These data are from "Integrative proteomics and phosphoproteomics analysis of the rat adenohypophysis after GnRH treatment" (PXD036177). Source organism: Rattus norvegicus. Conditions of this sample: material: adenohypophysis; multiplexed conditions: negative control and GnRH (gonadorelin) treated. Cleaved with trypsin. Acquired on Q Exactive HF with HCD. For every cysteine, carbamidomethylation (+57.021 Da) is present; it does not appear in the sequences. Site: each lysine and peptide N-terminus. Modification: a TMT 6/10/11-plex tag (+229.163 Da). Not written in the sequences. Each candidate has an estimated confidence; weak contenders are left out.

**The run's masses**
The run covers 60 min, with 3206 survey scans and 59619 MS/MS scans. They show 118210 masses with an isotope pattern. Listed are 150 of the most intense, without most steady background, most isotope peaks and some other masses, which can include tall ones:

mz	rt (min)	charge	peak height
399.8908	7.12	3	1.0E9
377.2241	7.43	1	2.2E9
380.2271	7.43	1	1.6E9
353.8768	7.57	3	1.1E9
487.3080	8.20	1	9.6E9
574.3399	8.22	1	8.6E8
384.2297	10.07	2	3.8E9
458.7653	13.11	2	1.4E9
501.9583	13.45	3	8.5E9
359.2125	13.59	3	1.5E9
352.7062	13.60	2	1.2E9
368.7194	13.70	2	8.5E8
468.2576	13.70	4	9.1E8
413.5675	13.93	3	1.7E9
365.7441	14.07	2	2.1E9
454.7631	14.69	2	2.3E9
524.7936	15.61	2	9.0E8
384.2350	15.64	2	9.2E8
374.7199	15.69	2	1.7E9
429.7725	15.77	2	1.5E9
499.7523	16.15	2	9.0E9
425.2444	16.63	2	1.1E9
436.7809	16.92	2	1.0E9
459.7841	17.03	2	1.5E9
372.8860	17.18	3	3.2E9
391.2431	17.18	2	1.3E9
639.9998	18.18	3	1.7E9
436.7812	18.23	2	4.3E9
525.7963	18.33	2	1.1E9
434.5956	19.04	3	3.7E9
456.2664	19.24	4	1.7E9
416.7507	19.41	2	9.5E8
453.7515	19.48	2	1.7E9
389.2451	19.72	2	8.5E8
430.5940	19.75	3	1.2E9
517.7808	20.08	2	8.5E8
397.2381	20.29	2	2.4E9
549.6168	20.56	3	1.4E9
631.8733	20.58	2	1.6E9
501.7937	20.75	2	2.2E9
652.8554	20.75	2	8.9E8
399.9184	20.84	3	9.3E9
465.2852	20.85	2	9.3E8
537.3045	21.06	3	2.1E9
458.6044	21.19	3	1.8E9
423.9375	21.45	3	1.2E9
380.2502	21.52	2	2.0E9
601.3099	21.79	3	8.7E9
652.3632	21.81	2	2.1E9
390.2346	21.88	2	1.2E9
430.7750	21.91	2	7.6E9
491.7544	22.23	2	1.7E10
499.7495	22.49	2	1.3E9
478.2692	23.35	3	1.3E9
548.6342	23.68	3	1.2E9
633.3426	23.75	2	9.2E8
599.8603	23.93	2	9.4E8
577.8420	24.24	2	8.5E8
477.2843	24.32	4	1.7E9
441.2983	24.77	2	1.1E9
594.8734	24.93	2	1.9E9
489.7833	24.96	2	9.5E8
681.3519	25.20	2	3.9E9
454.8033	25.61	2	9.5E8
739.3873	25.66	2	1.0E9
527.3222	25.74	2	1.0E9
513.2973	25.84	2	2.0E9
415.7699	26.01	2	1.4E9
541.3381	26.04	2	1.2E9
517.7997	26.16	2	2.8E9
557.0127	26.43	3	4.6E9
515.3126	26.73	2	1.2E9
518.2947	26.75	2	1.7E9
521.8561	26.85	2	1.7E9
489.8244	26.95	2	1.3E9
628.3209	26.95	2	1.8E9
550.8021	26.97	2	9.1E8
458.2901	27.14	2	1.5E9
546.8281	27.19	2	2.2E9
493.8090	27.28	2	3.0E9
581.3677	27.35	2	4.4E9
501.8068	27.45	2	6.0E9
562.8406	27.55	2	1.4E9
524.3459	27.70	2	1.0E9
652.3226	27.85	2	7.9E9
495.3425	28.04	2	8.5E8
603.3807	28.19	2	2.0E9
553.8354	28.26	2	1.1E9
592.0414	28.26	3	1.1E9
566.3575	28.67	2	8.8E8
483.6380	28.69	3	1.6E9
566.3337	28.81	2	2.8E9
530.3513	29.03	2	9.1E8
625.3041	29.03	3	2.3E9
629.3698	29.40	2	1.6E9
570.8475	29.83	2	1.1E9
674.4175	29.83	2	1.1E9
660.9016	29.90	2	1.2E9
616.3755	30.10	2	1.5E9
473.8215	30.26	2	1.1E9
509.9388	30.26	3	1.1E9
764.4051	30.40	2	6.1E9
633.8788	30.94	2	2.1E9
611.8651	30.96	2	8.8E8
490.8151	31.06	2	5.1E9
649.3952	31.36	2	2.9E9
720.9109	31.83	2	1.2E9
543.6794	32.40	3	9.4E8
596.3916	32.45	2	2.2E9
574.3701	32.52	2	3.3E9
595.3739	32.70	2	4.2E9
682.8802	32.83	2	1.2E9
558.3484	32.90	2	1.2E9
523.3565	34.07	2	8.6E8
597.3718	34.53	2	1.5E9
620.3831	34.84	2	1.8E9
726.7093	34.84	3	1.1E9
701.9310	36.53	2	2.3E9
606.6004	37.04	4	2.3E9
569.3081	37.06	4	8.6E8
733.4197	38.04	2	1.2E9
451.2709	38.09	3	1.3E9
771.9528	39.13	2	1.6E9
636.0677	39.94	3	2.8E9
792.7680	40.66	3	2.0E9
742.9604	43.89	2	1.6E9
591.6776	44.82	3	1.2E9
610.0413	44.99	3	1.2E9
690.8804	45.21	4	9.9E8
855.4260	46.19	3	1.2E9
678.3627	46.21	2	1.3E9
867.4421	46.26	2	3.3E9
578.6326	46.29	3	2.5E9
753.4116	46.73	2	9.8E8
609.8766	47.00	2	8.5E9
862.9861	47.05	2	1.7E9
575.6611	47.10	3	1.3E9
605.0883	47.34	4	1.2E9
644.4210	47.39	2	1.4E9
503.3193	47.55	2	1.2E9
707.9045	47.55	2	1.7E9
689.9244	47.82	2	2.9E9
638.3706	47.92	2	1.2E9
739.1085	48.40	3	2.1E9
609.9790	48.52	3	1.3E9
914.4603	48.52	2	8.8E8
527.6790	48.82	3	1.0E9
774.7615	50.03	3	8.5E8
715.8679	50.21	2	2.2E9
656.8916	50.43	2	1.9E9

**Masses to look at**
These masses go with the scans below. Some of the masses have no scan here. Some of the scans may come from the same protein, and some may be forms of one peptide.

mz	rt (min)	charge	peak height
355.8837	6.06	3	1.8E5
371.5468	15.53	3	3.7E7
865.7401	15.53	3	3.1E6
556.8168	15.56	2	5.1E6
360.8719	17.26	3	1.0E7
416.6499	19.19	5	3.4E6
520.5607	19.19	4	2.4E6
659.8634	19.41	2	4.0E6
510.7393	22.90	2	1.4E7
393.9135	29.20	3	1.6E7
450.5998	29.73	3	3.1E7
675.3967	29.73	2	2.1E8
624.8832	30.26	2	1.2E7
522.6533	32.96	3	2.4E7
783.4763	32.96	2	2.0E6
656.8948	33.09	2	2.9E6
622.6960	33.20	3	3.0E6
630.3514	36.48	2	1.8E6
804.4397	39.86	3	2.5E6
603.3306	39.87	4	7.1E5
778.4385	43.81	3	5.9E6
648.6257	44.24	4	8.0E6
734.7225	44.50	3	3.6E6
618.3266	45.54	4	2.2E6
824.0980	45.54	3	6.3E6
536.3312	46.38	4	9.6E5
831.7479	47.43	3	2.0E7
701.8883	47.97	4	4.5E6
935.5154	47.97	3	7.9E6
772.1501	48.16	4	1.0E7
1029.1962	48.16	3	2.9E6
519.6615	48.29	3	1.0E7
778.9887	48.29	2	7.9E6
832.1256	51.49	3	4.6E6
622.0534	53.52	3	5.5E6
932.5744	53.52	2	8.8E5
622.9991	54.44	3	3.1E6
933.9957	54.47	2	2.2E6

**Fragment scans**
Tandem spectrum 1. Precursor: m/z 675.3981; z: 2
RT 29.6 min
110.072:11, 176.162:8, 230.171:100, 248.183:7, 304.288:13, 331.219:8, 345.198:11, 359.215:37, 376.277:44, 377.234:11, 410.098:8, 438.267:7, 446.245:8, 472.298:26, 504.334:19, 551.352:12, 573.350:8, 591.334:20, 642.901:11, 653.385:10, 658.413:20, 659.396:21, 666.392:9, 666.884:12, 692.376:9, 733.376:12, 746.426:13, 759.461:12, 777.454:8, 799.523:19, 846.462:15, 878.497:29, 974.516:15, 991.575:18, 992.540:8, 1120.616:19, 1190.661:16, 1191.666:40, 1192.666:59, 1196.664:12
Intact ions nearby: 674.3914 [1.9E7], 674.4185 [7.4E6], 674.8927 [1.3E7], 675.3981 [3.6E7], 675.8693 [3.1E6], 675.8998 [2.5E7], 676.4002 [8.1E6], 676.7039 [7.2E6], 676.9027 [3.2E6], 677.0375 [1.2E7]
Proposed sequence: EITCIQK (0.99)
Protein: Thrombospondin type-1 domain-containing protein 7A (Thsd7a, F1MA97)
Explained peaks: 376.277 [y1], 504.334 [y2], 777.454 [y4], 878.497 [y5], 991.575 [y6], 359.215 [b1], 472.298 [b2], 573.350 [b3], 733.376 [b4], 846.462 [b5], 974.516 [b6], 331.219 [a1], 666.392 [precursor-H2O++], 666.884 [precursor-NH3++], 230.171 [intact tag]

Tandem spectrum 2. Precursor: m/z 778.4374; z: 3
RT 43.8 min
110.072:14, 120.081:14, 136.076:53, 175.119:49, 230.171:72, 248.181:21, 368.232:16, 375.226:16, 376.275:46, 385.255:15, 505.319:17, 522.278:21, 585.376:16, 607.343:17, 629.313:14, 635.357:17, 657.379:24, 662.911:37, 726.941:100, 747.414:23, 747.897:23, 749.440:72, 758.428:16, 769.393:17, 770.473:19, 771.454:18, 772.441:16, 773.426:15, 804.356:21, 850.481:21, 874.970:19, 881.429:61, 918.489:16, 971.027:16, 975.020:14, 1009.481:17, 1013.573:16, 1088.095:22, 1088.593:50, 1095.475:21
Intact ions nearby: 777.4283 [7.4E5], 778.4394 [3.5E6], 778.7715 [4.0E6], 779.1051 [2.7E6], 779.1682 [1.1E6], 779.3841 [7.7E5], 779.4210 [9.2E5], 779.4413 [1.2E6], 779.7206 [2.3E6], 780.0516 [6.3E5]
Proposed sequence: YEIMDGAPVKGESIPIR (0.99)
Protein: Vacuolar protein sorting-associated protein 26A (Vps26a, Q6AY86)
Explained peaks: 175.119 [y1], 385.255 [y3], 585.376 [y5], 662.911 [y10++], 726.941 [y12++], 971.027 [y16++], 522.278 [b2], 635.357 [b3], 881.429 [b5], 1009.481 [b7], 874.970 [b12++], 918.489 [b13++], 975.020 [b14++], 368.232 [y3-NH3], 773.426 [b10-NH3++], 772.441 [precursor-H2O+++], 136.076 [Imm-Y], 230.171 [intact tag]

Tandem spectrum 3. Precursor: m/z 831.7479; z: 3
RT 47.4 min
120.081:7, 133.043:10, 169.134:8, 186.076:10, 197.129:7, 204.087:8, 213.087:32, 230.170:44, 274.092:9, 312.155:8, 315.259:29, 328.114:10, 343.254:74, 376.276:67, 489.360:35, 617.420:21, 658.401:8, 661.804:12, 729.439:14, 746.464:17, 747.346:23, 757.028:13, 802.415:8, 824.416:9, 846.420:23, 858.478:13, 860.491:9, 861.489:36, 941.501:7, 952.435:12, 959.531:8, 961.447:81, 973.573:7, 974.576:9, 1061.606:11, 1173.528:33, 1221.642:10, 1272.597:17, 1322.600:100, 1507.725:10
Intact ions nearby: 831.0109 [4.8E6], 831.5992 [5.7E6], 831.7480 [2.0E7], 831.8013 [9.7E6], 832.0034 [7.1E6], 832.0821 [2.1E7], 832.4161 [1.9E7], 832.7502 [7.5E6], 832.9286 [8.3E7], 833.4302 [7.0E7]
Proposed sequence: SWEDVDPDVCSLDEQLK (0.99)
Protein: Microtubule-associated protein 1S (Map1s, P0C5W1)
Explained peaks: 376.276 [y1], 489.360 [y2], 617.420 [y3], 746.464 [y4], 861.489 [y5], 974.576 [y6], 1061.606 [y7], 1221.642 [y8], 824.416 [y12++], 747.346 [b4], 846.420 [b5], 961.447 [b6], 1173.528 [b8], 1272.597 [b9], 729.439 [y4-NH3], 213.087 [int(DP)], 312.155 [int(VDP)], 328.114 [int(DPD)], 133.043 [Imm-C(cam)], 230.170 [intact tag]

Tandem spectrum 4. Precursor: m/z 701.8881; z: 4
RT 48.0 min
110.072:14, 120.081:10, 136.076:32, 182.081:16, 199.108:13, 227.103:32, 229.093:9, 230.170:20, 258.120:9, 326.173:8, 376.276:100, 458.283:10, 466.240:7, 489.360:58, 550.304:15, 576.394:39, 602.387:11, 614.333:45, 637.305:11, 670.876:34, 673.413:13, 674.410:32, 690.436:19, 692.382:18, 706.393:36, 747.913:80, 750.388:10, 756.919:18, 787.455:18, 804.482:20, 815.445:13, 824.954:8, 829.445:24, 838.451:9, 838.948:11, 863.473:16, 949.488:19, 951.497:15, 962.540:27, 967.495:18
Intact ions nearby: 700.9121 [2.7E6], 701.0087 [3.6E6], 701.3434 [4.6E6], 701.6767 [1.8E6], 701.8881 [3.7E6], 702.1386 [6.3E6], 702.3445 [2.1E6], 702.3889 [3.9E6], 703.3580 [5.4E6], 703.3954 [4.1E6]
Proposed sequence: EYDLIVHQLATYPEVNNSIK (0.99)
Protein: Vacuolar protein sorting-associated protein 26A (Vps26a, Q6AY86)
Explained peaks: 376.276 [y1], 489.360 [y2], 576.394 [y3], 690.436 [y4], 804.482 [y5], 637.305 [b3], 750.388 [b4], 863.473 [b5], 962.540 [b6], 550.304 [b7++], 614.333 [b8++], 670.876 [b9++], 706.393 [b10++], 756.919 [b11++], 838.451 [b12++], 951.497 [b14++], 673.413 [y4-NH3], 787.455 [y5-NH3], 747.913 [b11-H2O++], 829.445 [b12-H2O++], 199.108 [int(PE-CO)], 227.103 [int(PE)], 229.093 [int(NN)], 326.173 [int(PEV)], 110.072 [Imm-H], 136.076 [Imm-Y], 230.170 [intact tag], 838.948 [b12++ 13C]

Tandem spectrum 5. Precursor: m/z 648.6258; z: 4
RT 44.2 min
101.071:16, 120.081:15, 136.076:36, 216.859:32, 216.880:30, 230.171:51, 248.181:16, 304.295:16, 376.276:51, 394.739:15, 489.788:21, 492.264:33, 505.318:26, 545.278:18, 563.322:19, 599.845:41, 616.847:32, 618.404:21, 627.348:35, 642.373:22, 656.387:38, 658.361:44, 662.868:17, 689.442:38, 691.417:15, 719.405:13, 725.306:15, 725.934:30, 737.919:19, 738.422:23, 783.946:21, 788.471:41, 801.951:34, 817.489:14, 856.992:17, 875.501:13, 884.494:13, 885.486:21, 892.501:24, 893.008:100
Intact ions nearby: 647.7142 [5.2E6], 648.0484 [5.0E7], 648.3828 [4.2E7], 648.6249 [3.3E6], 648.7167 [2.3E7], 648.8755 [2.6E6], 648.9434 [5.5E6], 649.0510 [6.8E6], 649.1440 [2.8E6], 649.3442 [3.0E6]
Proposed sequence: GGDKPAVDLYQLSPSEVK isolated at M+1 (0.90)
Protein: Phosphorylase b kinase regulatory subunit (Phkb, Q5RKH5)
Explained peaks: 376.276 [y1], 691.417 [y4], 788.471 [y5], 394.739 [y5++], 875.501 [y6], 599.845 [b8++], 656.387 [b9++], 737.919 [b10++], 801.951 [b11++], 893.008 [b13-H2O++], 101.071 [Imm-Q], 136.076 [Imm-Y], 230.171 [intact tag], 738.422 [b10++ 13C]

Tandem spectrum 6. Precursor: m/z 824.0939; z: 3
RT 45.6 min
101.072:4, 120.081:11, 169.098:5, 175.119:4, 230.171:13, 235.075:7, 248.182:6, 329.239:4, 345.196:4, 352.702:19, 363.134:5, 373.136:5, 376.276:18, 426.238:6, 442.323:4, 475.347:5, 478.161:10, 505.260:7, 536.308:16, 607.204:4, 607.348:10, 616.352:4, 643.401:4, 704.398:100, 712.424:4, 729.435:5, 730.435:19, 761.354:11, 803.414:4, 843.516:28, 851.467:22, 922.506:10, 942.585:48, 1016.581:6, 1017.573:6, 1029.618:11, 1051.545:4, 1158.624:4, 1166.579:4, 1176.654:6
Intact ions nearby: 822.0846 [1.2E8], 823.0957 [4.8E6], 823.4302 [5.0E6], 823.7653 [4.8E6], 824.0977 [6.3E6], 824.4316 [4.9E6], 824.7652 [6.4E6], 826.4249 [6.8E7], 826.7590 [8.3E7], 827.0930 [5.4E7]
Proposed sequence: VLGSGSLVSM[+15.9949]QDEAFPACK (0.99)
Protein: Microtubule-associated protein 1S (Map1s, P0C5W1)
Explained peaks: 376.276 [y1], 536.308 [y2], 607.348 [y3], 704.398 [y4], 352.702 [y4++], 851.467 [y5], 426.238 [y5++], 922.506 [y6], 1051.545 [y7], 1166.579 [y8], 329.239 [b1], 442.323 [b2], 643.401 [b5], 730.435 [b6], 843.516 [b7], 942.585 [b8], 1029.618 [b9], 1176.654 [b10], 712.424 [b6-H2O], 169.098 [int(PA)], 235.075 [int(SM[+15.9949])], 363.134 [int(SM[+15.9949]Q)], 373.136 [int(QDE)], 478.161 [int(SM[+15.9949]QD)], 101.072 [Imm-Q], 120.081 [Imm-F], 230.171 [intact tag]

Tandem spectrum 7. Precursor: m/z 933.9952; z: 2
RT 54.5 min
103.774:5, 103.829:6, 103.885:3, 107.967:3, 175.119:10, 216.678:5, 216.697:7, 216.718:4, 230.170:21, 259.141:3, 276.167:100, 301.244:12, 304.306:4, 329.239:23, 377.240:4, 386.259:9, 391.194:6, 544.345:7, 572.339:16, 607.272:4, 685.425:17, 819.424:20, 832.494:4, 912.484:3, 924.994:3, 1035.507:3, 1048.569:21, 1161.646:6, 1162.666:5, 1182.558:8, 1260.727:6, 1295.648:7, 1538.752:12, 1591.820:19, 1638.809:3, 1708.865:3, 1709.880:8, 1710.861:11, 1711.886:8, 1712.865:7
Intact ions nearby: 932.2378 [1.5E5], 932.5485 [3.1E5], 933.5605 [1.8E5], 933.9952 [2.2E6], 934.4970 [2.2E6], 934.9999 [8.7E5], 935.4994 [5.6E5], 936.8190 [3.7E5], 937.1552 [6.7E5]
Proposed sequence: VGWIFTDLVSEDTR (0.99)
Protein: Nuclear protein localization protein 4 homolog (Nploc4, Q9ES54)
Explained peaks: 175.119 [y1], 276.167 [y2], 391.194 [y3], 607.272 [y5], 819.424 [y7], 1035.507 [y9], 1182.558 [y10], 1295.648 [y11], 1538.752 [y13], 329.239 [b1], 386.259 [b2], 572.339 [b3], 685.425 [b4], 832.494 [b5], 1048.569 [b7], 1161.646 [b8], 1260.727 [b9], 1591.820 [b12], 259.141 [y2-NH3], 301.244 [a1], 544.345 [a3], 924.994 [precursor-H2O++], 230.170 [intact tag]

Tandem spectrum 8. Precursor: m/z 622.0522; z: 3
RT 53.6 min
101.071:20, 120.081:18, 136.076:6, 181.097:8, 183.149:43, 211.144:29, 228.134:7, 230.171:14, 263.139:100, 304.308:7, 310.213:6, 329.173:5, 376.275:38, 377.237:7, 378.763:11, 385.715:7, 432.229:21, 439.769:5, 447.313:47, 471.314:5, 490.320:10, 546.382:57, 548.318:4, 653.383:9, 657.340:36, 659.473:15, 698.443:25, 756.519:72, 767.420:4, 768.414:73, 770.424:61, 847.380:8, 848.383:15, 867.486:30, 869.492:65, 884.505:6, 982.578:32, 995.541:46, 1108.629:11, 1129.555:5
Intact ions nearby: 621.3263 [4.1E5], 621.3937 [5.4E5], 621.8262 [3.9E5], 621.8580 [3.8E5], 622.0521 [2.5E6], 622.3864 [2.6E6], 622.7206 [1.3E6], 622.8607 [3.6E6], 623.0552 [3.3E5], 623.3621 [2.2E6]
Proposed sequence: FLYDVQLPIVAK (0.99)
Protein: Monofunctional C1-tetrahydrofolate synthase, mitochondrial (Mthfd1l, B2GUZ3)
Explained peaks: 376.275 [y1], 447.313 [y2], 546.382 [y3], 659.473 [y4], 756.519 [y5], 378.763 [y5++], 377.237 [b1], 490.320 [b2], 653.383 [b3], 768.414 [b4], 867.486 [b5], 995.541 [b6], 1108.629 [b7], 183.149 [int(LP-CO)], 211.144 [int(LP)], 228.134 [int(VQ)], 310.213 [int(PIV)], 101.071 [Imm-Q], 120.081 [Imm-F], 136.076 [Imm-Y], 230.171 [intact tag]

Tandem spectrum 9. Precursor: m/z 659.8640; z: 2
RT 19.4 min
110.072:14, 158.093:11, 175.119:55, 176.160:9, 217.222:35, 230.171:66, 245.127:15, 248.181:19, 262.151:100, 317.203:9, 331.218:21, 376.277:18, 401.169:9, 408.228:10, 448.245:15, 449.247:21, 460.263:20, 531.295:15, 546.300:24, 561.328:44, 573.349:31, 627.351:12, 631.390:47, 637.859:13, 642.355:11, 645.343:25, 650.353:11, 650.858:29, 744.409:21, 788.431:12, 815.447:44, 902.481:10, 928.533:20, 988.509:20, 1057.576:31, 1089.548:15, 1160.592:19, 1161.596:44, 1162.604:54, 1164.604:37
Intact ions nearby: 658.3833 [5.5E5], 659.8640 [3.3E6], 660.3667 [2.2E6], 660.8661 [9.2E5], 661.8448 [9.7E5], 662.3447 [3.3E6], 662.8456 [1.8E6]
Proposed sequence: TAENVAIESR (0.99)
Protein: SH3 and multiple ankyrin repeat domains protein 2 (Shank2, Q9QX74)
Explained peaks: 175.119 [y1], 262.151 [y2], 788.431 [y7], 988.509 [y9], 331.218 [b1], 531.295 [b3], 645.343 [b4], 744.409 [b5], 815.447 [b6], 928.533 [b7], 1057.576 [b8], 158.093 [y1-NH3], 245.127 [y2-NH3], 650.858 [precursor-H2O++], 230.171 [intact tag]

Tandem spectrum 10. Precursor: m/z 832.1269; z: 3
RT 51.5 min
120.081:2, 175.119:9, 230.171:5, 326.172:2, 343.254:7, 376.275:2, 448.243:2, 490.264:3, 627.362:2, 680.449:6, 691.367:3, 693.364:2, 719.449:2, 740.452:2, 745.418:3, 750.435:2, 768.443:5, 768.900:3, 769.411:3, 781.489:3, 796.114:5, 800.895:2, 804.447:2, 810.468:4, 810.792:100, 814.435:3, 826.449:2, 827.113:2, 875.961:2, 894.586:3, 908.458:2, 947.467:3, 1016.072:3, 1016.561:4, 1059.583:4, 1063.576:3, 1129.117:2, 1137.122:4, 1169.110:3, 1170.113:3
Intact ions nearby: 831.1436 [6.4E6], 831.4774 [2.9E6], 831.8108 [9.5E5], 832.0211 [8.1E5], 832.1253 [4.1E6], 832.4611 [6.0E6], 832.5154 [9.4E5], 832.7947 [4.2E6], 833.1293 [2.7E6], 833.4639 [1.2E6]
Proposed sequence: M[+15.9949]SVQPTVSLGGFEITPPVVLR with a sodium ion in place of a proton (+21.982 Da); the site is not settled (0.40); else another sequence or form (0.60)
Protein: Nucleophosmin (Npm1, P13084), if the peptide is right
Explained peaks: 175.119 [y1], 680.449 [y6], 781.489 [y7], 894.586 [y8], 1016.072 [y19++], 1059.583 [y20++], 691.367 [b4], 745.418 [y14-NH3++], 810.792 [precursor-CH4SO+++], 826.449 [precursor-NH3+++], 120.081 [Imm-F], 230.171 [intact tag]

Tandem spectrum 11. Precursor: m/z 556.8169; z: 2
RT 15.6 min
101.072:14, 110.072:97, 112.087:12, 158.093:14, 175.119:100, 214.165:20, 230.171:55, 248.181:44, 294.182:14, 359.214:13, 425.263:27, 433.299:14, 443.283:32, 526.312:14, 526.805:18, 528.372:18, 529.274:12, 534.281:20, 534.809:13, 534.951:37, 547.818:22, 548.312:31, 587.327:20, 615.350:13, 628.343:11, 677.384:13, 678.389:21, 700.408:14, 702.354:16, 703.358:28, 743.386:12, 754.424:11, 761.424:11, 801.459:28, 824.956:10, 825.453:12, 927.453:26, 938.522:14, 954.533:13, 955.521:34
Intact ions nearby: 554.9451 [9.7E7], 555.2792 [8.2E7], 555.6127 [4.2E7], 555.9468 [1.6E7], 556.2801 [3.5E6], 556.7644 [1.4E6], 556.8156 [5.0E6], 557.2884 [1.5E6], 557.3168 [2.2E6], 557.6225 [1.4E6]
Proposed sequence: EVELTHR (0.98)
Protein: U4/U6 small nuclear ribonucleoprotein Prp3 (Prpf3, A0A8I6GK69)
Explained peaks: 175.119 [y1], 526.312 [y4], 754.424 [y6], 359.214 [b1], 587.327 [b3], 700.408 [b4], 801.459 [b5], 938.522 [b6], 158.093 [y1-NH3], 547.818 [precursor-H2O++], 110.072 [Imm-H], 112.087 [Imm-R-NH3], 230.171 [intact tag]

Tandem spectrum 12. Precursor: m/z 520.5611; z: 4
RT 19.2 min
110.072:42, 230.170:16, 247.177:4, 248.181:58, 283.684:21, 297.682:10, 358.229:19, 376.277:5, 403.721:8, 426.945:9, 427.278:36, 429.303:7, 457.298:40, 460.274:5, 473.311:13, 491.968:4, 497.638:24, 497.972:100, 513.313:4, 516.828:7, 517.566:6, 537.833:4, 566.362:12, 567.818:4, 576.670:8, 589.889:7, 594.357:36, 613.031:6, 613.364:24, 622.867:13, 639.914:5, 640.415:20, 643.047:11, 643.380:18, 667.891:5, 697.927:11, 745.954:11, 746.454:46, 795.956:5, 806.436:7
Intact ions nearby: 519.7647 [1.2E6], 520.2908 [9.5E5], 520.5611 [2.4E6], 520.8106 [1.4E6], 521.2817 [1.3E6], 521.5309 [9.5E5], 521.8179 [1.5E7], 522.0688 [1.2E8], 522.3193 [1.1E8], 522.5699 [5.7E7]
Proposed sequence: THLSLSHEPDKK (0.90)
Protein: Monofunctional C1-tetrahydrofolate synthase, mitochondrial (Mthfd1l, B2GUZ3)
Explained peaks: 376.277 [y1], 473.311 [y4++], 537.833 [y5++], 567.818 [b8++], 110.072 [Imm-H], 230.170 [intact tag]

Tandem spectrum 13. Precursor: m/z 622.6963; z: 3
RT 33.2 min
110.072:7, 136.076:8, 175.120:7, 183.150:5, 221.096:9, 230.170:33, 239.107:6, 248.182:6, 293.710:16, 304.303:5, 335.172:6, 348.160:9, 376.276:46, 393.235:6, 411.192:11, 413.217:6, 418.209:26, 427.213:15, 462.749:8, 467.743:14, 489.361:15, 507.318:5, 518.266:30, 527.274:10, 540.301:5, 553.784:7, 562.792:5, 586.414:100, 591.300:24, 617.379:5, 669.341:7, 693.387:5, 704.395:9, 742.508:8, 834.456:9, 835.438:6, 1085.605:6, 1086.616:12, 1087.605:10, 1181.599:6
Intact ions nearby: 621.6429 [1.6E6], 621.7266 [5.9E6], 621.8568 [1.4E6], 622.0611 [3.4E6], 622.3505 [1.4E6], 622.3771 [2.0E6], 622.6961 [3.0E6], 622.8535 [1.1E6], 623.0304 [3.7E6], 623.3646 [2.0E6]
Proposed sequence: MHGGGPSVTAGVPLK (0.99)
Protein: Monofunctional C1-tetrahydrofolate synthase, mitochondrial (Mthfd1l, B2GUZ3)
Explained peaks: 376.276 [y1], 489.361 [y2], 586.414 [y3], 293.710 [y3++], 742.508 [y5], 669.341 [b5], 335.172 [b5++], 427.213 [b7++], 527.274 [b9++], 562.792 [b10++], 1181.599 [b11], 591.300 [b11++], 418.209 [b7-H2O++], 467.743 [b8-H2O++], 518.266 [b9-H2O++], 553.784 [b10-H2O++], 110.072 [Imm-H], 230.170 [intact tag]

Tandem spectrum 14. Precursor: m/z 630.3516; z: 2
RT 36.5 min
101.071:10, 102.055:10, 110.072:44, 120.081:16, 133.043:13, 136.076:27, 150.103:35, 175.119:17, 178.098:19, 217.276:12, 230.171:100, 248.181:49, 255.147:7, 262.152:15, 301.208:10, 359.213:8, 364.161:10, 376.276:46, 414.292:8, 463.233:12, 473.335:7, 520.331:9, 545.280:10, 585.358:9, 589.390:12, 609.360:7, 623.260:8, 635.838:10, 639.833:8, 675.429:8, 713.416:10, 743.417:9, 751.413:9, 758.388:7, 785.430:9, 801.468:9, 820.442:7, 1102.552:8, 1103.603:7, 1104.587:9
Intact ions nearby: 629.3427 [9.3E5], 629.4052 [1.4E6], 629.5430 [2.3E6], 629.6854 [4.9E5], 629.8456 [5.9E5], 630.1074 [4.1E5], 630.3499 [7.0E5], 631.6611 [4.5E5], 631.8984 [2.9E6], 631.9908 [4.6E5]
Proposed sequence: LEHLFESR (0.65); else ESALLNGNGR (0.05); else another sequence or form (0.30)
Protein: Formin homology 2 domain containing 1 (Fhod1, A0A0G2JZ38), if the peptide is right
Explained peaks under the best match: 175.119 [y1], 262.152 [y2], 609.360 [b3], 102.055 [Imm-E], 110.072 [Imm-H], 120.081 [Imm-F], 230.171 [intact tag]

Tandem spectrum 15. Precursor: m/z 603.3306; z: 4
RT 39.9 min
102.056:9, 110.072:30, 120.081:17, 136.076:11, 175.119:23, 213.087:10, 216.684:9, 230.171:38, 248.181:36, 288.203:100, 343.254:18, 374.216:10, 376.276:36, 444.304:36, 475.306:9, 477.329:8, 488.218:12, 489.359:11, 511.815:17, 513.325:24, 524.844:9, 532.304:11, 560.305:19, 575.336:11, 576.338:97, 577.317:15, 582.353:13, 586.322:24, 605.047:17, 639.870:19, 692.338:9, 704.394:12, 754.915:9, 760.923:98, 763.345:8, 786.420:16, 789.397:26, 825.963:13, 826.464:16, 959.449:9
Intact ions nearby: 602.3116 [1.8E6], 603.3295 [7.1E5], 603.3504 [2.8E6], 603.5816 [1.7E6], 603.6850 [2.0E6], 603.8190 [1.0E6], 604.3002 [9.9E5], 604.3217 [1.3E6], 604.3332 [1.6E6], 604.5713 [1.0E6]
Proposed sequence: AFEPDLTEDDVESKK (0.99)
Protein: GATA zinc finger domain containing 2A (Gatad2a, A0ABK0LDI1)
Explained peaks: 376.276 [y1], 475.306 [y4++], 524.844 [y5++], 582.353 [y6++], 639.870 [y7++], 704.394 [y8++], 754.915 [y9++], 577.317 [b3], 789.397 [b5], 102.056 [Imm-E], 120.081 [Imm-F], 230.171 [intact tag]

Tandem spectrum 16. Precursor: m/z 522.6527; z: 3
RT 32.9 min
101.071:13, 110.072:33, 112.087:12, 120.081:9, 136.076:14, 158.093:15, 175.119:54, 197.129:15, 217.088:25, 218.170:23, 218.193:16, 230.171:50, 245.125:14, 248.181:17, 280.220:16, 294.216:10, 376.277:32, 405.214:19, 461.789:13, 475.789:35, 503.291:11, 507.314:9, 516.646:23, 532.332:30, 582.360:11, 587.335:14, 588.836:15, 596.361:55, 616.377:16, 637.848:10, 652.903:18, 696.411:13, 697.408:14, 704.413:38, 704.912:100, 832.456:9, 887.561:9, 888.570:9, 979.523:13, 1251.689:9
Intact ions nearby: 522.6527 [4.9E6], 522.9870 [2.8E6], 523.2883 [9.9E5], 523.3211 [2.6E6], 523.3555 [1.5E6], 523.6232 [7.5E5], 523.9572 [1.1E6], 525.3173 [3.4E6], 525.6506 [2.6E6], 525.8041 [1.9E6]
Proposed sequence: KFSEIQLSR (0.99)
Protein: Monofunctional C1-tetrahydrofolate synthase, mitochondrial (Mthfd1l, B2GUZ3)
Explained peaks: 175.119 [y1], 503.291 [y4], 616.377 [y5], 832.456 [y7], 979.523 [y8], 294.216 [b1++], 475.789 [b4++], 532.332 [b5++], 596.361 [b6++], 652.903 [b7++], 696.411 [b8++], 158.093 [y1-NH3], 245.125 [y2-NH3], 516.646 [precursor-H2O+++], 101.071 [Imm-Q], 112.087 [Imm-R-NH3], 120.081 [Imm-F], 230.171 [intact tag]

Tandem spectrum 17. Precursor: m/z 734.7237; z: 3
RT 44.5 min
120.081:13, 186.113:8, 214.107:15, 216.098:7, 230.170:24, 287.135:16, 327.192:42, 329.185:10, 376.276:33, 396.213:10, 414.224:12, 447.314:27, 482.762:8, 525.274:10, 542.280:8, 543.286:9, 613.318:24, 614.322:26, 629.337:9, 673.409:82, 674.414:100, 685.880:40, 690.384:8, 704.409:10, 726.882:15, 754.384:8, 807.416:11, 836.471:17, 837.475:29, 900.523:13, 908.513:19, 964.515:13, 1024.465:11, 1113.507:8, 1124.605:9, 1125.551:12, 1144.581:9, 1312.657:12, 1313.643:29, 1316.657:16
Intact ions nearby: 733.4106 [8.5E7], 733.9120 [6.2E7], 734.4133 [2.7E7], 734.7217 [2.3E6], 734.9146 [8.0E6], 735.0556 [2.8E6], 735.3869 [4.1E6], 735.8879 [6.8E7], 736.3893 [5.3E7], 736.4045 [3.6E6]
Proposed sequence: YTQQGFGNLPICM[+15.9949]AK (0.99)
Protein: Monofunctional C1-tetrahydrofolate synthase, mitochondrial (Mthfd1l, B2GUZ3)
Explained peaks: 376.276 [y1], 447.314 [y2], 754.384 [y4], 964.515 [y6], 482.762 [y6++], 726.882 [y11++], 807.416 [b5], 1125.551 [b8], 690.384 [y4-CH4SO], 900.523 [y6-CH4SO], 120.081 [Imm-F], 230.170 [intact tag]

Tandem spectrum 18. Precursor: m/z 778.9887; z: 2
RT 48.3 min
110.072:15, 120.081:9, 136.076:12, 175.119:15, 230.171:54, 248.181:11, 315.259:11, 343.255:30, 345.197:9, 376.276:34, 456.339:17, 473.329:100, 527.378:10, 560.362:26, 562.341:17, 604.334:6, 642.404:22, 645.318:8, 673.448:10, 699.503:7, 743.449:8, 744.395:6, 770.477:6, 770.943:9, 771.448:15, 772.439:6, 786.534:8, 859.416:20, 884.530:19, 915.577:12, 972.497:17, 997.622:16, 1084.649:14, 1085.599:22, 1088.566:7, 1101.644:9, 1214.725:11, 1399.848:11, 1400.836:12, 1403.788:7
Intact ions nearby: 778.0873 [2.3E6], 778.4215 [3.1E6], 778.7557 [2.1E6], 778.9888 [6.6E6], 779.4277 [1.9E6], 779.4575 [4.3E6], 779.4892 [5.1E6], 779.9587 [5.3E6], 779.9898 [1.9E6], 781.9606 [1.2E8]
Proposed sequence: LLADELISPK (0.99)
Protein: Phosphorylase b kinase regulatory subunit (Phkb, Q5RKH5)
Explained peaks: 376.276 [y1], 473.329 [y2], 560.362 [y3], 673.448 [y4], 786.534 [y5], 915.577 [y6], 1101.644 [y8], 1214.725 [y9], 343.255 [b1], 456.339 [b2], 527.378 [b3], 642.404 [b4], 771.448 [b5], 884.530 [b6], 997.622 [b7], 1084.649 [b8], 315.259 [a1], 743.449 [a5], 770.477 [precursor-NH3++], 230.171 [intact tag]
Apparently also in the isolation window: DWNVDLIPK (2+, m/z 779.46): 645.318 [b3], 699.503 [y4], 744.395 [b4], 859.416 [b5], 972.497 [b6]

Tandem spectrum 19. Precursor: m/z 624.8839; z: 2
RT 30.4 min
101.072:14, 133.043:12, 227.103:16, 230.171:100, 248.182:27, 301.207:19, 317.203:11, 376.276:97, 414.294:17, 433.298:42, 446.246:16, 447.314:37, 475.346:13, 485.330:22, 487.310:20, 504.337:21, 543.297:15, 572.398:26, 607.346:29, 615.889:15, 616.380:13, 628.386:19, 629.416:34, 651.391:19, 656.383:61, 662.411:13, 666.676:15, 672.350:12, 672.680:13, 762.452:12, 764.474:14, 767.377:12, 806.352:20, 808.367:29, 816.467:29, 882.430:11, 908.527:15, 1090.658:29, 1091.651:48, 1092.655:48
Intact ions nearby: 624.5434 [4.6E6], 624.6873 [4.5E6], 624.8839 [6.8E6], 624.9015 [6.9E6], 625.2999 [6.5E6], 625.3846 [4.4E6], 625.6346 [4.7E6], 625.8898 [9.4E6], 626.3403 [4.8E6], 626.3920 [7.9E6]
Proposed sequence: SGITLDGK (0.95)
Protein: Monofunctional C1-tetrahydrofolate synthase, mitochondrial (Mthfd1l, B2GUZ3)
Explained peaks: 376.276 [y1], 433.298 [y2], 762.452 [y5], 317.203 [b1], 487.310 [b3], 816.467 [b6], 230.171 [intact tag]

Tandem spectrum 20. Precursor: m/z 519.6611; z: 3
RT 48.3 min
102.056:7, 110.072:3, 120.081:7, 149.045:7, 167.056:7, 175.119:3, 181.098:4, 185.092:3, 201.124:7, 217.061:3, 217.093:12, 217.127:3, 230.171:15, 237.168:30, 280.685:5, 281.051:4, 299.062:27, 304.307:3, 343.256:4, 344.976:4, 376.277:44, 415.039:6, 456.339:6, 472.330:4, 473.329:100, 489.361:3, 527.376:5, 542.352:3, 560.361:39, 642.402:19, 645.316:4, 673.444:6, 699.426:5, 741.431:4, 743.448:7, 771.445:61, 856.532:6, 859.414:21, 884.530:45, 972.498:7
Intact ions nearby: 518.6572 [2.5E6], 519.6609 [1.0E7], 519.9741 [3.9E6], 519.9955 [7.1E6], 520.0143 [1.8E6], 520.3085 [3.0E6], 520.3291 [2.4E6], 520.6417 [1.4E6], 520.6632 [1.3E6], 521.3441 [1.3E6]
The same neutral mass as scan 18, in a different charge state and at about the same time. Recurring here: scan 18's b3, b4, b5, b6, y1, y2, y3 and y4.
Proposed sequence: LLADELISPK (0.99)
Protein: Phosphorylase b kinase regulatory subunit (Phkb, Q5RKH5)
Explained peaks: 376.277 [y1], 473.329 [y2], 237.168 [y2++], 560.361 [y3], 280.685 [y3++], 673.444 [y4], 343.256 [b1], 456.339 [b2], 527.376 [b3], 642.402 [b4], 771.445 [b5], 884.530 [b6], 542.352 [y3-H2O], 743.448 [a5], 856.532 [a6], 185.092 [int(SP)], 201.124 [int(IS)], 102.056 [Imm-E], 230.171 [intact tag]

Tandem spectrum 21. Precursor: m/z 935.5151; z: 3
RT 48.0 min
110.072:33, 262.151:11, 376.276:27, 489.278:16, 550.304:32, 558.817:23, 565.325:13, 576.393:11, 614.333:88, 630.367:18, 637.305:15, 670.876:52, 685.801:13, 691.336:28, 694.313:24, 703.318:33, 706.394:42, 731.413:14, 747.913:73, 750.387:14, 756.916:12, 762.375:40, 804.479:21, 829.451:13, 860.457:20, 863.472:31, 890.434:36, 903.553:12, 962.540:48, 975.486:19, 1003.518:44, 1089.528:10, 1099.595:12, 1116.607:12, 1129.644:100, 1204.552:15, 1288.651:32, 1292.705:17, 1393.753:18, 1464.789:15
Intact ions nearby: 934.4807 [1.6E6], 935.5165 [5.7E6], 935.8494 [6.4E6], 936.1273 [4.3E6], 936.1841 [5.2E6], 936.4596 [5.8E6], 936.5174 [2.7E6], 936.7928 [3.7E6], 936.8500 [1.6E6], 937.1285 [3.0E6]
Same neutral mass as scan 4, at another charge and at about the same time. The peaks in common include that scan's b7++, b8++, b9++, b10++, b11++, y1, y3 and y5.
Proposed sequence: EYDLIVHQLATYPEVNNSIK (0.99)
Protein: Vacuolar protein sorting-associated protein 26A (Vps26a, Q6AY86)
Explained peaks: 376.276 [y1], 576.393 [y3], 804.479 [y5], 903.553 [y6], 1129.644 [y8], 565.325 [y8++], 1292.705 [y9], 1393.753 [y10], 1464.789 [y11], 637.305 [b3], 750.387 [b4], 863.472 [b5], 962.540 [b6], 1099.595 [b7], 550.304 [b7++], 614.333 [b8++], 670.876 [b9++], 706.394 [b10++], 756.916 [b11++], 747.913 [b11-H2O++], 829.451 [b12-H2O++], 110.072 [Imm-H]
Apparently also in the isolation window: LASETEDNDNSLGDILQASDNLSR (3+, m/z 936.13): 262.151 [y2], 489.278 [y4], 630.367 [b4], 691.336 [y6], 731.413 [b5], 762.375 [y7], 860.457 [b6], 890.434 [y8], 975.486 [b7], 1003.518 [y9], 1089.528 [b8], 1116.607 [y10], 1204.552 [b9], 1288.651 [y12]

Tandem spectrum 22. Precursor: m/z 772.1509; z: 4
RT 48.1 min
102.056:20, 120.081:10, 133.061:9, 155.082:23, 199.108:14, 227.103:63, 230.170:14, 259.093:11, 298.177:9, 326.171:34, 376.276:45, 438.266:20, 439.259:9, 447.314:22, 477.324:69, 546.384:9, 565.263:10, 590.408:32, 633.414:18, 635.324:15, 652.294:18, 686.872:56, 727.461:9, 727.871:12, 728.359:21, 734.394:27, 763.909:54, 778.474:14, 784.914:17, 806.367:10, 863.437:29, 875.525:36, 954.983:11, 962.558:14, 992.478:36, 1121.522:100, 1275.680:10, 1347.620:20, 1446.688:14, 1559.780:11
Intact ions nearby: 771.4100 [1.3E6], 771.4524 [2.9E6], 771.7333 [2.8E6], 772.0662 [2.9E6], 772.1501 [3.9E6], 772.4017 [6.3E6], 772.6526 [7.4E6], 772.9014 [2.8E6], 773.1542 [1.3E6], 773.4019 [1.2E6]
Proposed sequence: FEEVEEEPEVIPGPPSESPGMLTK (0.99)
Protein: U4/U6 small nuclear ribonucleoprotein Prp3 (Prpf3, A0A8I6GK69)
Explained peaks: 376.276 [y1], 477.324 [y2], 590.408 [y3], 778.474 [y5], 875.525 [y6], 438.266 [y6++], 962.558 [y7], 1275.680 [y10], 686.872 [y11++], 763.909 [y13++], 635.324 [b3], 734.394 [b4], 863.437 [b5], 992.478 [b6], 1121.522 [b7], 1347.620 [b9], 1446.688 [b10], 1559.780 [b11], 155.082 [int(PG)], 199.108 [int(EP-CO)], 227.103 [int(EP)], 259.093 [int(EE)], 326.171 [int(PEV)], 439.259 [int(PEVI)], 565.263 [int(PGPPSE)], 102.056 [Imm-E], 120.081 [Imm-F], 230.170 [intact tag]

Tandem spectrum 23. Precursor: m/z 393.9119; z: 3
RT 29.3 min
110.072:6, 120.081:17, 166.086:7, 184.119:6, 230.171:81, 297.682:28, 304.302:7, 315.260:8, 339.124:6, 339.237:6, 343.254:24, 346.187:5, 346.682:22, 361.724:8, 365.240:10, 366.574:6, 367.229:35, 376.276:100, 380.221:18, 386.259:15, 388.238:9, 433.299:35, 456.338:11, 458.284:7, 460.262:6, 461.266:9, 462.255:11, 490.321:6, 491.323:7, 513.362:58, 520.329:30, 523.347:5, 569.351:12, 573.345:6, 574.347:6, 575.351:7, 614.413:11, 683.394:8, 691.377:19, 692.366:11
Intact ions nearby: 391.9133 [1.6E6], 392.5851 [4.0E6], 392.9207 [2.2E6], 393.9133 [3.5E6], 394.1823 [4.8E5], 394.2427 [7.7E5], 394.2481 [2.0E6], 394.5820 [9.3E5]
Proposed sequence: LLGM[+15.9949]SGK (0.99)
Protein: Nucleophosmin (Npm1, P13084)
Explained peaks: 376.276 [y1], 433.299 [y2], 520.329 [y3], 343.254 [b1], 456.338 [b2], 513.362 [b3], 315.260 [a1], 388.238 [precursor-NH3+++], 230.171 [intact tag]

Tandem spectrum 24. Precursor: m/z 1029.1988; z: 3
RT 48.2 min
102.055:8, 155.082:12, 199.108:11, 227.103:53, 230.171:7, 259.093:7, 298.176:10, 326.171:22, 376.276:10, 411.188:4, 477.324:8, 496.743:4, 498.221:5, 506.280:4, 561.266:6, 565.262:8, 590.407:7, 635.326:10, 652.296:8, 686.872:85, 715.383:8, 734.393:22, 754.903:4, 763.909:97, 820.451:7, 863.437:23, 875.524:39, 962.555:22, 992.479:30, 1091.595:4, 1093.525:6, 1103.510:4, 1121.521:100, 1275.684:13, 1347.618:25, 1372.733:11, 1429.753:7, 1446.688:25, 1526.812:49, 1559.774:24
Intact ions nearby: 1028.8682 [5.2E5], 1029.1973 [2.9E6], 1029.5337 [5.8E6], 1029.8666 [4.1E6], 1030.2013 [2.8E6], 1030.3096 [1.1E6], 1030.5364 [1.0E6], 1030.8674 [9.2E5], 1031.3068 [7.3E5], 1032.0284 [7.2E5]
Same neutral mass as scan 22, at another charge and at about the same time. Recurring here: that scan's y1, y2, y3, y6, y7, y10, y11++ and y13++.
Proposed sequence: FEEVEEEPEVIPGPPSESPGMLTK (0.99)
Protein: U4/U6 small nuclear ribonucleoprotein Prp3 (Prpf3, A0A8I6GK69)
Explained peaks: 376.276 [y1], 477.324 [y2], 590.407 [y3], 875.524 [y6], 962.555 [y7], 1091.595 [y8], 1275.684 [y10], 1372.733 [y11], 686.872 [y11++], 1429.753 [y12], 715.383 [y12++], 1526.812 [y13], 763.909 [y13++], 820.451 [y14++], 506.280 [b2], 635.326 [b3], 734.393 [b4], 863.437 [b5], 992.479 [b6], 1121.521 [b7], 1347.618 [b9], 1446.688 [b10], 1559.774 [b11], 754.903 [y13-H2O++], 1103.510 [b7-H2O], 1093.525 [a7], 155.082 [int(PG)], 199.108 [int(EP-CO)], 227.103 [int(EP)], 259.093 [int(EE)], 326.171 [int(PEV)], 411.188 [int(PPSE)], 498.221 [int(PPSES)], 565.262 [int(PGPPSE)], 102.055 [Imm-E], 230.171 [intact tag]

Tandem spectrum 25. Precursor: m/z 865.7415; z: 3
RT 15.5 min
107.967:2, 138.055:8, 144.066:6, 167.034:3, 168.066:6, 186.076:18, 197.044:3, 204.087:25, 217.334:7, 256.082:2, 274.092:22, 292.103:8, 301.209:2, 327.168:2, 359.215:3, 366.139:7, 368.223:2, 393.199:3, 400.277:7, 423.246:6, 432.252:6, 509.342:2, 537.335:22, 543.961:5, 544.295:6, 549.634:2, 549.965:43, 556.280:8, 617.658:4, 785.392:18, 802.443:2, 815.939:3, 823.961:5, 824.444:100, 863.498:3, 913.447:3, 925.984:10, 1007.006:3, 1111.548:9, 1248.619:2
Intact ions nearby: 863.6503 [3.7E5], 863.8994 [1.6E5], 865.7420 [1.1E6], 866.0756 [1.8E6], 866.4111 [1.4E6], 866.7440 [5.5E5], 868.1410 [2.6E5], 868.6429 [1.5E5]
Proposed sequence: unknown

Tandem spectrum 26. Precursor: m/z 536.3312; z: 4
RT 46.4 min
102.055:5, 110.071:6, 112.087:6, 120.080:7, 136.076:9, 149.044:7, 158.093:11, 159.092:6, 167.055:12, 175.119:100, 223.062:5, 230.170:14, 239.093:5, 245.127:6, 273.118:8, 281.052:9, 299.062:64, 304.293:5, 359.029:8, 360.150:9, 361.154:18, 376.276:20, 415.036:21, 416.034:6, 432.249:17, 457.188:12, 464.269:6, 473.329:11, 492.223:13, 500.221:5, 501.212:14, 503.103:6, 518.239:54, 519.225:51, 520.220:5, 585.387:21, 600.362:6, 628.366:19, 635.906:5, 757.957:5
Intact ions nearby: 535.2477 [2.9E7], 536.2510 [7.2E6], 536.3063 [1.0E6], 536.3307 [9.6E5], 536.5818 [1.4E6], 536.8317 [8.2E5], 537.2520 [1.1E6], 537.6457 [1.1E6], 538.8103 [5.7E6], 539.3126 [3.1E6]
Proposed sequence: AMPVPFTPELKPK (0.99)
Protein: High mobility group nucleosome-binding domain-containing protein 5 (Hmgn5, B4F777)
Explained peaks: 376.276 [y1], 473.329 [y2], 585.387 [y6++], 635.906 [y7++], 432.249 [b2], 628.366 [b4], 102.055 [Imm-E], 120.080 [Imm-F], 230.170 [intact tag]

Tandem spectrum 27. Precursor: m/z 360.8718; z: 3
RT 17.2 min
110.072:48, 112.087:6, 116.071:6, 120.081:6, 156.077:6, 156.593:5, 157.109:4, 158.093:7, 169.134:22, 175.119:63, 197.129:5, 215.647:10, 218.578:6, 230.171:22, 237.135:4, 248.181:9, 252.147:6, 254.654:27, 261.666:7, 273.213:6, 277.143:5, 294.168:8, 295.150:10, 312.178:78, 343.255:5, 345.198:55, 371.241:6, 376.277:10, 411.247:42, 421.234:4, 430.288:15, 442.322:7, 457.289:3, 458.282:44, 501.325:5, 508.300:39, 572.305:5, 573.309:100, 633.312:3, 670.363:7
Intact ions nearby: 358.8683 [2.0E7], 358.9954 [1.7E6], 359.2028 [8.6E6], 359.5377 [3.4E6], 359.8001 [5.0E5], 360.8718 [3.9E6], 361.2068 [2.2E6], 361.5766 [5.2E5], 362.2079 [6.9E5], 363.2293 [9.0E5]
Proposed sequence: DIDPVHR (0.99)
Protein: Phosphorylase b kinase regulatory subunit (Phkb, Q5RKH5)
Explained peaks: 175.119 [y1], 312.178 [y2], 156.593 [y2++], 411.247 [y3], 508.300 [y4], 254.654 [y4++], 345.198 [b1], 458.282 [b2], 573.309 [b3], 670.363 [b4], 157.109 [y1-H2O], 158.093 [y1-NH3], 294.168 [y2-H2O], 295.150 [y2-NH3], 430.288 [a2], 169.134 [int(PV-CO)], 197.129 [int(PV)], 237.135 [int(VH)], 110.072 [Imm-H], 112.087 [Imm-R-NH3], 230.171 [intact tag]

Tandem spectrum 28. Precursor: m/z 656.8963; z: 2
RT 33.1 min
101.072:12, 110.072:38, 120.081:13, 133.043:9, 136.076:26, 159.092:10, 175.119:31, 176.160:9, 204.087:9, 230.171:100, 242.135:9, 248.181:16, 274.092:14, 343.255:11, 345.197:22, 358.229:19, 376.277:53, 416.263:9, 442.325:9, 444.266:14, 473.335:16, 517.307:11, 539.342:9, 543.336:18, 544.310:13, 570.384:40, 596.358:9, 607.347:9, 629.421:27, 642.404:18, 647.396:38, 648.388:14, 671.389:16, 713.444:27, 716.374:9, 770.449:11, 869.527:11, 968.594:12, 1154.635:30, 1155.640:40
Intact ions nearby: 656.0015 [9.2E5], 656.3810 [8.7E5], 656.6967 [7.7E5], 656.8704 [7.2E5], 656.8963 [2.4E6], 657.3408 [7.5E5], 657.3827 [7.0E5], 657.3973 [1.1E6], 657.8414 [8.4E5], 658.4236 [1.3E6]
Proposed sequence: DVVVAPSQLR (0.99)
Protein: RIMS-binding protein 2 (Rimbp2, Q9JIR1)
Explained peaks: 175.119 [y1], 416.263 [y3], 671.389 [y6], 770.449 [y7], 869.527 [y8], 968.594 [y9], 345.197 [b1], 444.266 [b2], 543.336 [b3], 642.404 [b4], 713.444 [b5], 648.388 [precursor-NH3++], 101.072 [Imm-Q], 230.171 [intact tag]

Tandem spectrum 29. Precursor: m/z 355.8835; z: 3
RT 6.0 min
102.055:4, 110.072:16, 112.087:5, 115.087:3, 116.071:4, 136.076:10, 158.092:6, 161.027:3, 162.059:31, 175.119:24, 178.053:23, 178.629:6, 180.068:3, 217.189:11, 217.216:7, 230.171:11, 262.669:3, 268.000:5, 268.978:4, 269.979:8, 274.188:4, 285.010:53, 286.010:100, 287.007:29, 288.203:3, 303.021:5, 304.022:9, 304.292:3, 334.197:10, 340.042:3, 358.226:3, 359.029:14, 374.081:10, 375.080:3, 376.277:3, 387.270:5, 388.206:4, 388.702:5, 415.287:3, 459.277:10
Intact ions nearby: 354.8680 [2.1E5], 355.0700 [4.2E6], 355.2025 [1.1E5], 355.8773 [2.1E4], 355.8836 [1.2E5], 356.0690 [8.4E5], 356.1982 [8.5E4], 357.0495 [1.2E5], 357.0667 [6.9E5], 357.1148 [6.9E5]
Proposed sequence: no peptide assigned

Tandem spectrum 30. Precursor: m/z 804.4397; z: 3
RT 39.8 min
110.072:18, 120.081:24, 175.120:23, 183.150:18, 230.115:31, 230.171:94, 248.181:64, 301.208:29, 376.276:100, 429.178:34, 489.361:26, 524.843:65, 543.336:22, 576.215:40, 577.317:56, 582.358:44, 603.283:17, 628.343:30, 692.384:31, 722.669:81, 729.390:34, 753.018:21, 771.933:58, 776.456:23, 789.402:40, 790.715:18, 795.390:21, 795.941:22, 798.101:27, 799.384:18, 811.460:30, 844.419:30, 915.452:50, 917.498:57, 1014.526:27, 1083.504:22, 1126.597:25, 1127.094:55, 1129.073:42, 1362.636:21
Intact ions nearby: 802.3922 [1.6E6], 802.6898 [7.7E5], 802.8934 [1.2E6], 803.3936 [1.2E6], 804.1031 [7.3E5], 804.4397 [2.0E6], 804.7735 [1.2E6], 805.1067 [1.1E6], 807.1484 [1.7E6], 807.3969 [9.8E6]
Proposed sequence: AFEPDLTEDDVESKK isolated at M+1 (0.90)
Protein: GATA zinc finger domain containing 2A (Gatad2a, A0ABK0LDI1)
Explained peaks: 376.276 [y1], 524.843 [y5++], 582.358 [y6++], 811.460 [y10++], 917.498 [y12++], 301.208 [b1], 577.317 [b3], 789.402 [b5], 1362.636 [b10], 798.101 [precursor-H2O+++], 120.081 [Imm-F], 230.171 [intact tag]

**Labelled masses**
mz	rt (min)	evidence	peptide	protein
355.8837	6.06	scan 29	unassigned	-
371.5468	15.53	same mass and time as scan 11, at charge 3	EVELTHR	Prpf3
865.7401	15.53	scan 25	unassigned	-
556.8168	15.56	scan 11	EVELTHR	Prpf3
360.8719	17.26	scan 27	DIDPVHR	Phkb
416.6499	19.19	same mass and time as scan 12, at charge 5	THLSLSHEPDKK	Mthfd1l
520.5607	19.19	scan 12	THLSLSHEPDKK	Mthfd1l
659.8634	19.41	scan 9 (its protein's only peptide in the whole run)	TAENVAIESR	Shank2 (rests on one peptide)
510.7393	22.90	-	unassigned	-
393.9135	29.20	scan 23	LLGM[+15.9949]SGK	Npm1
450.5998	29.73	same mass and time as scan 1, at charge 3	EITCIQK	Thsd7a
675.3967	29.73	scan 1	EITCIQK	Thsd7a
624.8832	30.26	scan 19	SGITLDGK	Mthfd1l
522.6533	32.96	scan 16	KFSEIQLSR	Mthfd1l
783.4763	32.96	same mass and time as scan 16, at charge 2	KFSEIQLSR	Mthfd1l
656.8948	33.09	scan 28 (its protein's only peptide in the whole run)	DVVVAPSQLR	Rimbp2 (rests on one peptide)
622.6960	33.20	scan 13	MHGGGPSVTAGVPLK	Mthfd1l
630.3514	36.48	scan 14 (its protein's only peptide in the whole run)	LEHLFESR (uncertain)	Fhod1, if the peptide is right (rests on one peptide)
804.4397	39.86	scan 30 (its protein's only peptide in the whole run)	AFEPDLTEDDVESKK isolated at M+1	Gatad2a (rests on one peptide)
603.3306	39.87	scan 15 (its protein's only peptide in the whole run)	AFEPDLTEDDVESKK	Gatad2a (rests on one peptide)
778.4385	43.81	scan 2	YEIMDGAPVKGESIPIR	Vps26a
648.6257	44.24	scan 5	GGDKPAVDLYQLSPSEVK isolated at M+1	Phkb
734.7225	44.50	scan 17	YTQQGFGNLPICM[+15.9949]AK	Mthfd1l
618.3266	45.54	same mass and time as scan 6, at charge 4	VLGSGSLVSM[+15.9949]QDEAFPACK	Map1s
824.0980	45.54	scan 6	VLGSGSLVSM[+15.9949]QDEAFPACK	Map1s
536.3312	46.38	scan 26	AMPVPFTPELKPK	Hmgn5
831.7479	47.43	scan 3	SWEDVDPDVCSLDEQLK	Map1s
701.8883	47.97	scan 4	EYDLIVHQLATYPEVNNSIK	Vps26a
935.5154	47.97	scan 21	EYDLIVHQLATYPEVNNSIK	Vps26a
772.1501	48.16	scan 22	FEEVEEEPEVIPGPPSESPGMLTK	Prpf3
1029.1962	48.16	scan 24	FEEVEEEPEVIPGPPSESPGMLTK	Prpf3
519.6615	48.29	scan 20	LLADELISPK	Phkb
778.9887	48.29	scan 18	LLADELISPK	Phkb
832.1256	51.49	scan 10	M[+15.9949]SVQPTVSLGGFEITPPVVLR and a sodium ion in place of a proton (+21.982 Da), position not fixed by the fragments (only a guess)	Npm1, if the peptide is right
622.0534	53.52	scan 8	FLYDVQLPIVAK	Mthfd1l
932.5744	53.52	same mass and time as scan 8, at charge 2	FLYDVQLPIVAK	Mthfd1l
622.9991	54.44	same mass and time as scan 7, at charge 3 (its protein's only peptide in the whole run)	VGWIFTDLVSEDTR	Nploc4 (rests on one peptide)
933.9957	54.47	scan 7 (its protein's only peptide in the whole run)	VGWIFTDLVSEDTR	Nploc4 (rests on one peptide)

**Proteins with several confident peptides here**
- Scans 2, 4 and 21: 2 peptides of Vacuolar protein sorting-associated protein 26A (Vps26a, Q6AY86). These scans cover residues 146-165 and 233-249 of its 327 residues.
- Scans 3 and 6: 2 peptides of Microtubule-associated protein 1S (Map1s, P0C5W1). These scans cover residues 45-61 and 951-969 of its 972 residues.
- Scans 5, 18, 20 and 27: 3 peptides of Phosphorylase b kinase regulatory subunit (Phkb, Q5RKH5). These scans cover residues 453-469 and 891-908 of its 1100 residues.
- Scans 8, 12, 13, 16, 17 and 19: 6 peptides of Monofunctional C1-tetrahydrofolate synthase, mitochondrial (Mthfd1l, B2GUZ3). These scans cover residues 213-220, 530-538, 748-762, 856-867 and 894-920 of its 977 residues.
- Scans 11, 22 and 24: 2 peptides of U4/U6 small nuclear ribonucleoprotein Prp3 (Prpf3, A0A8I6GK69). These scans cover residues 116-139 and 271-277 of its 683 residues.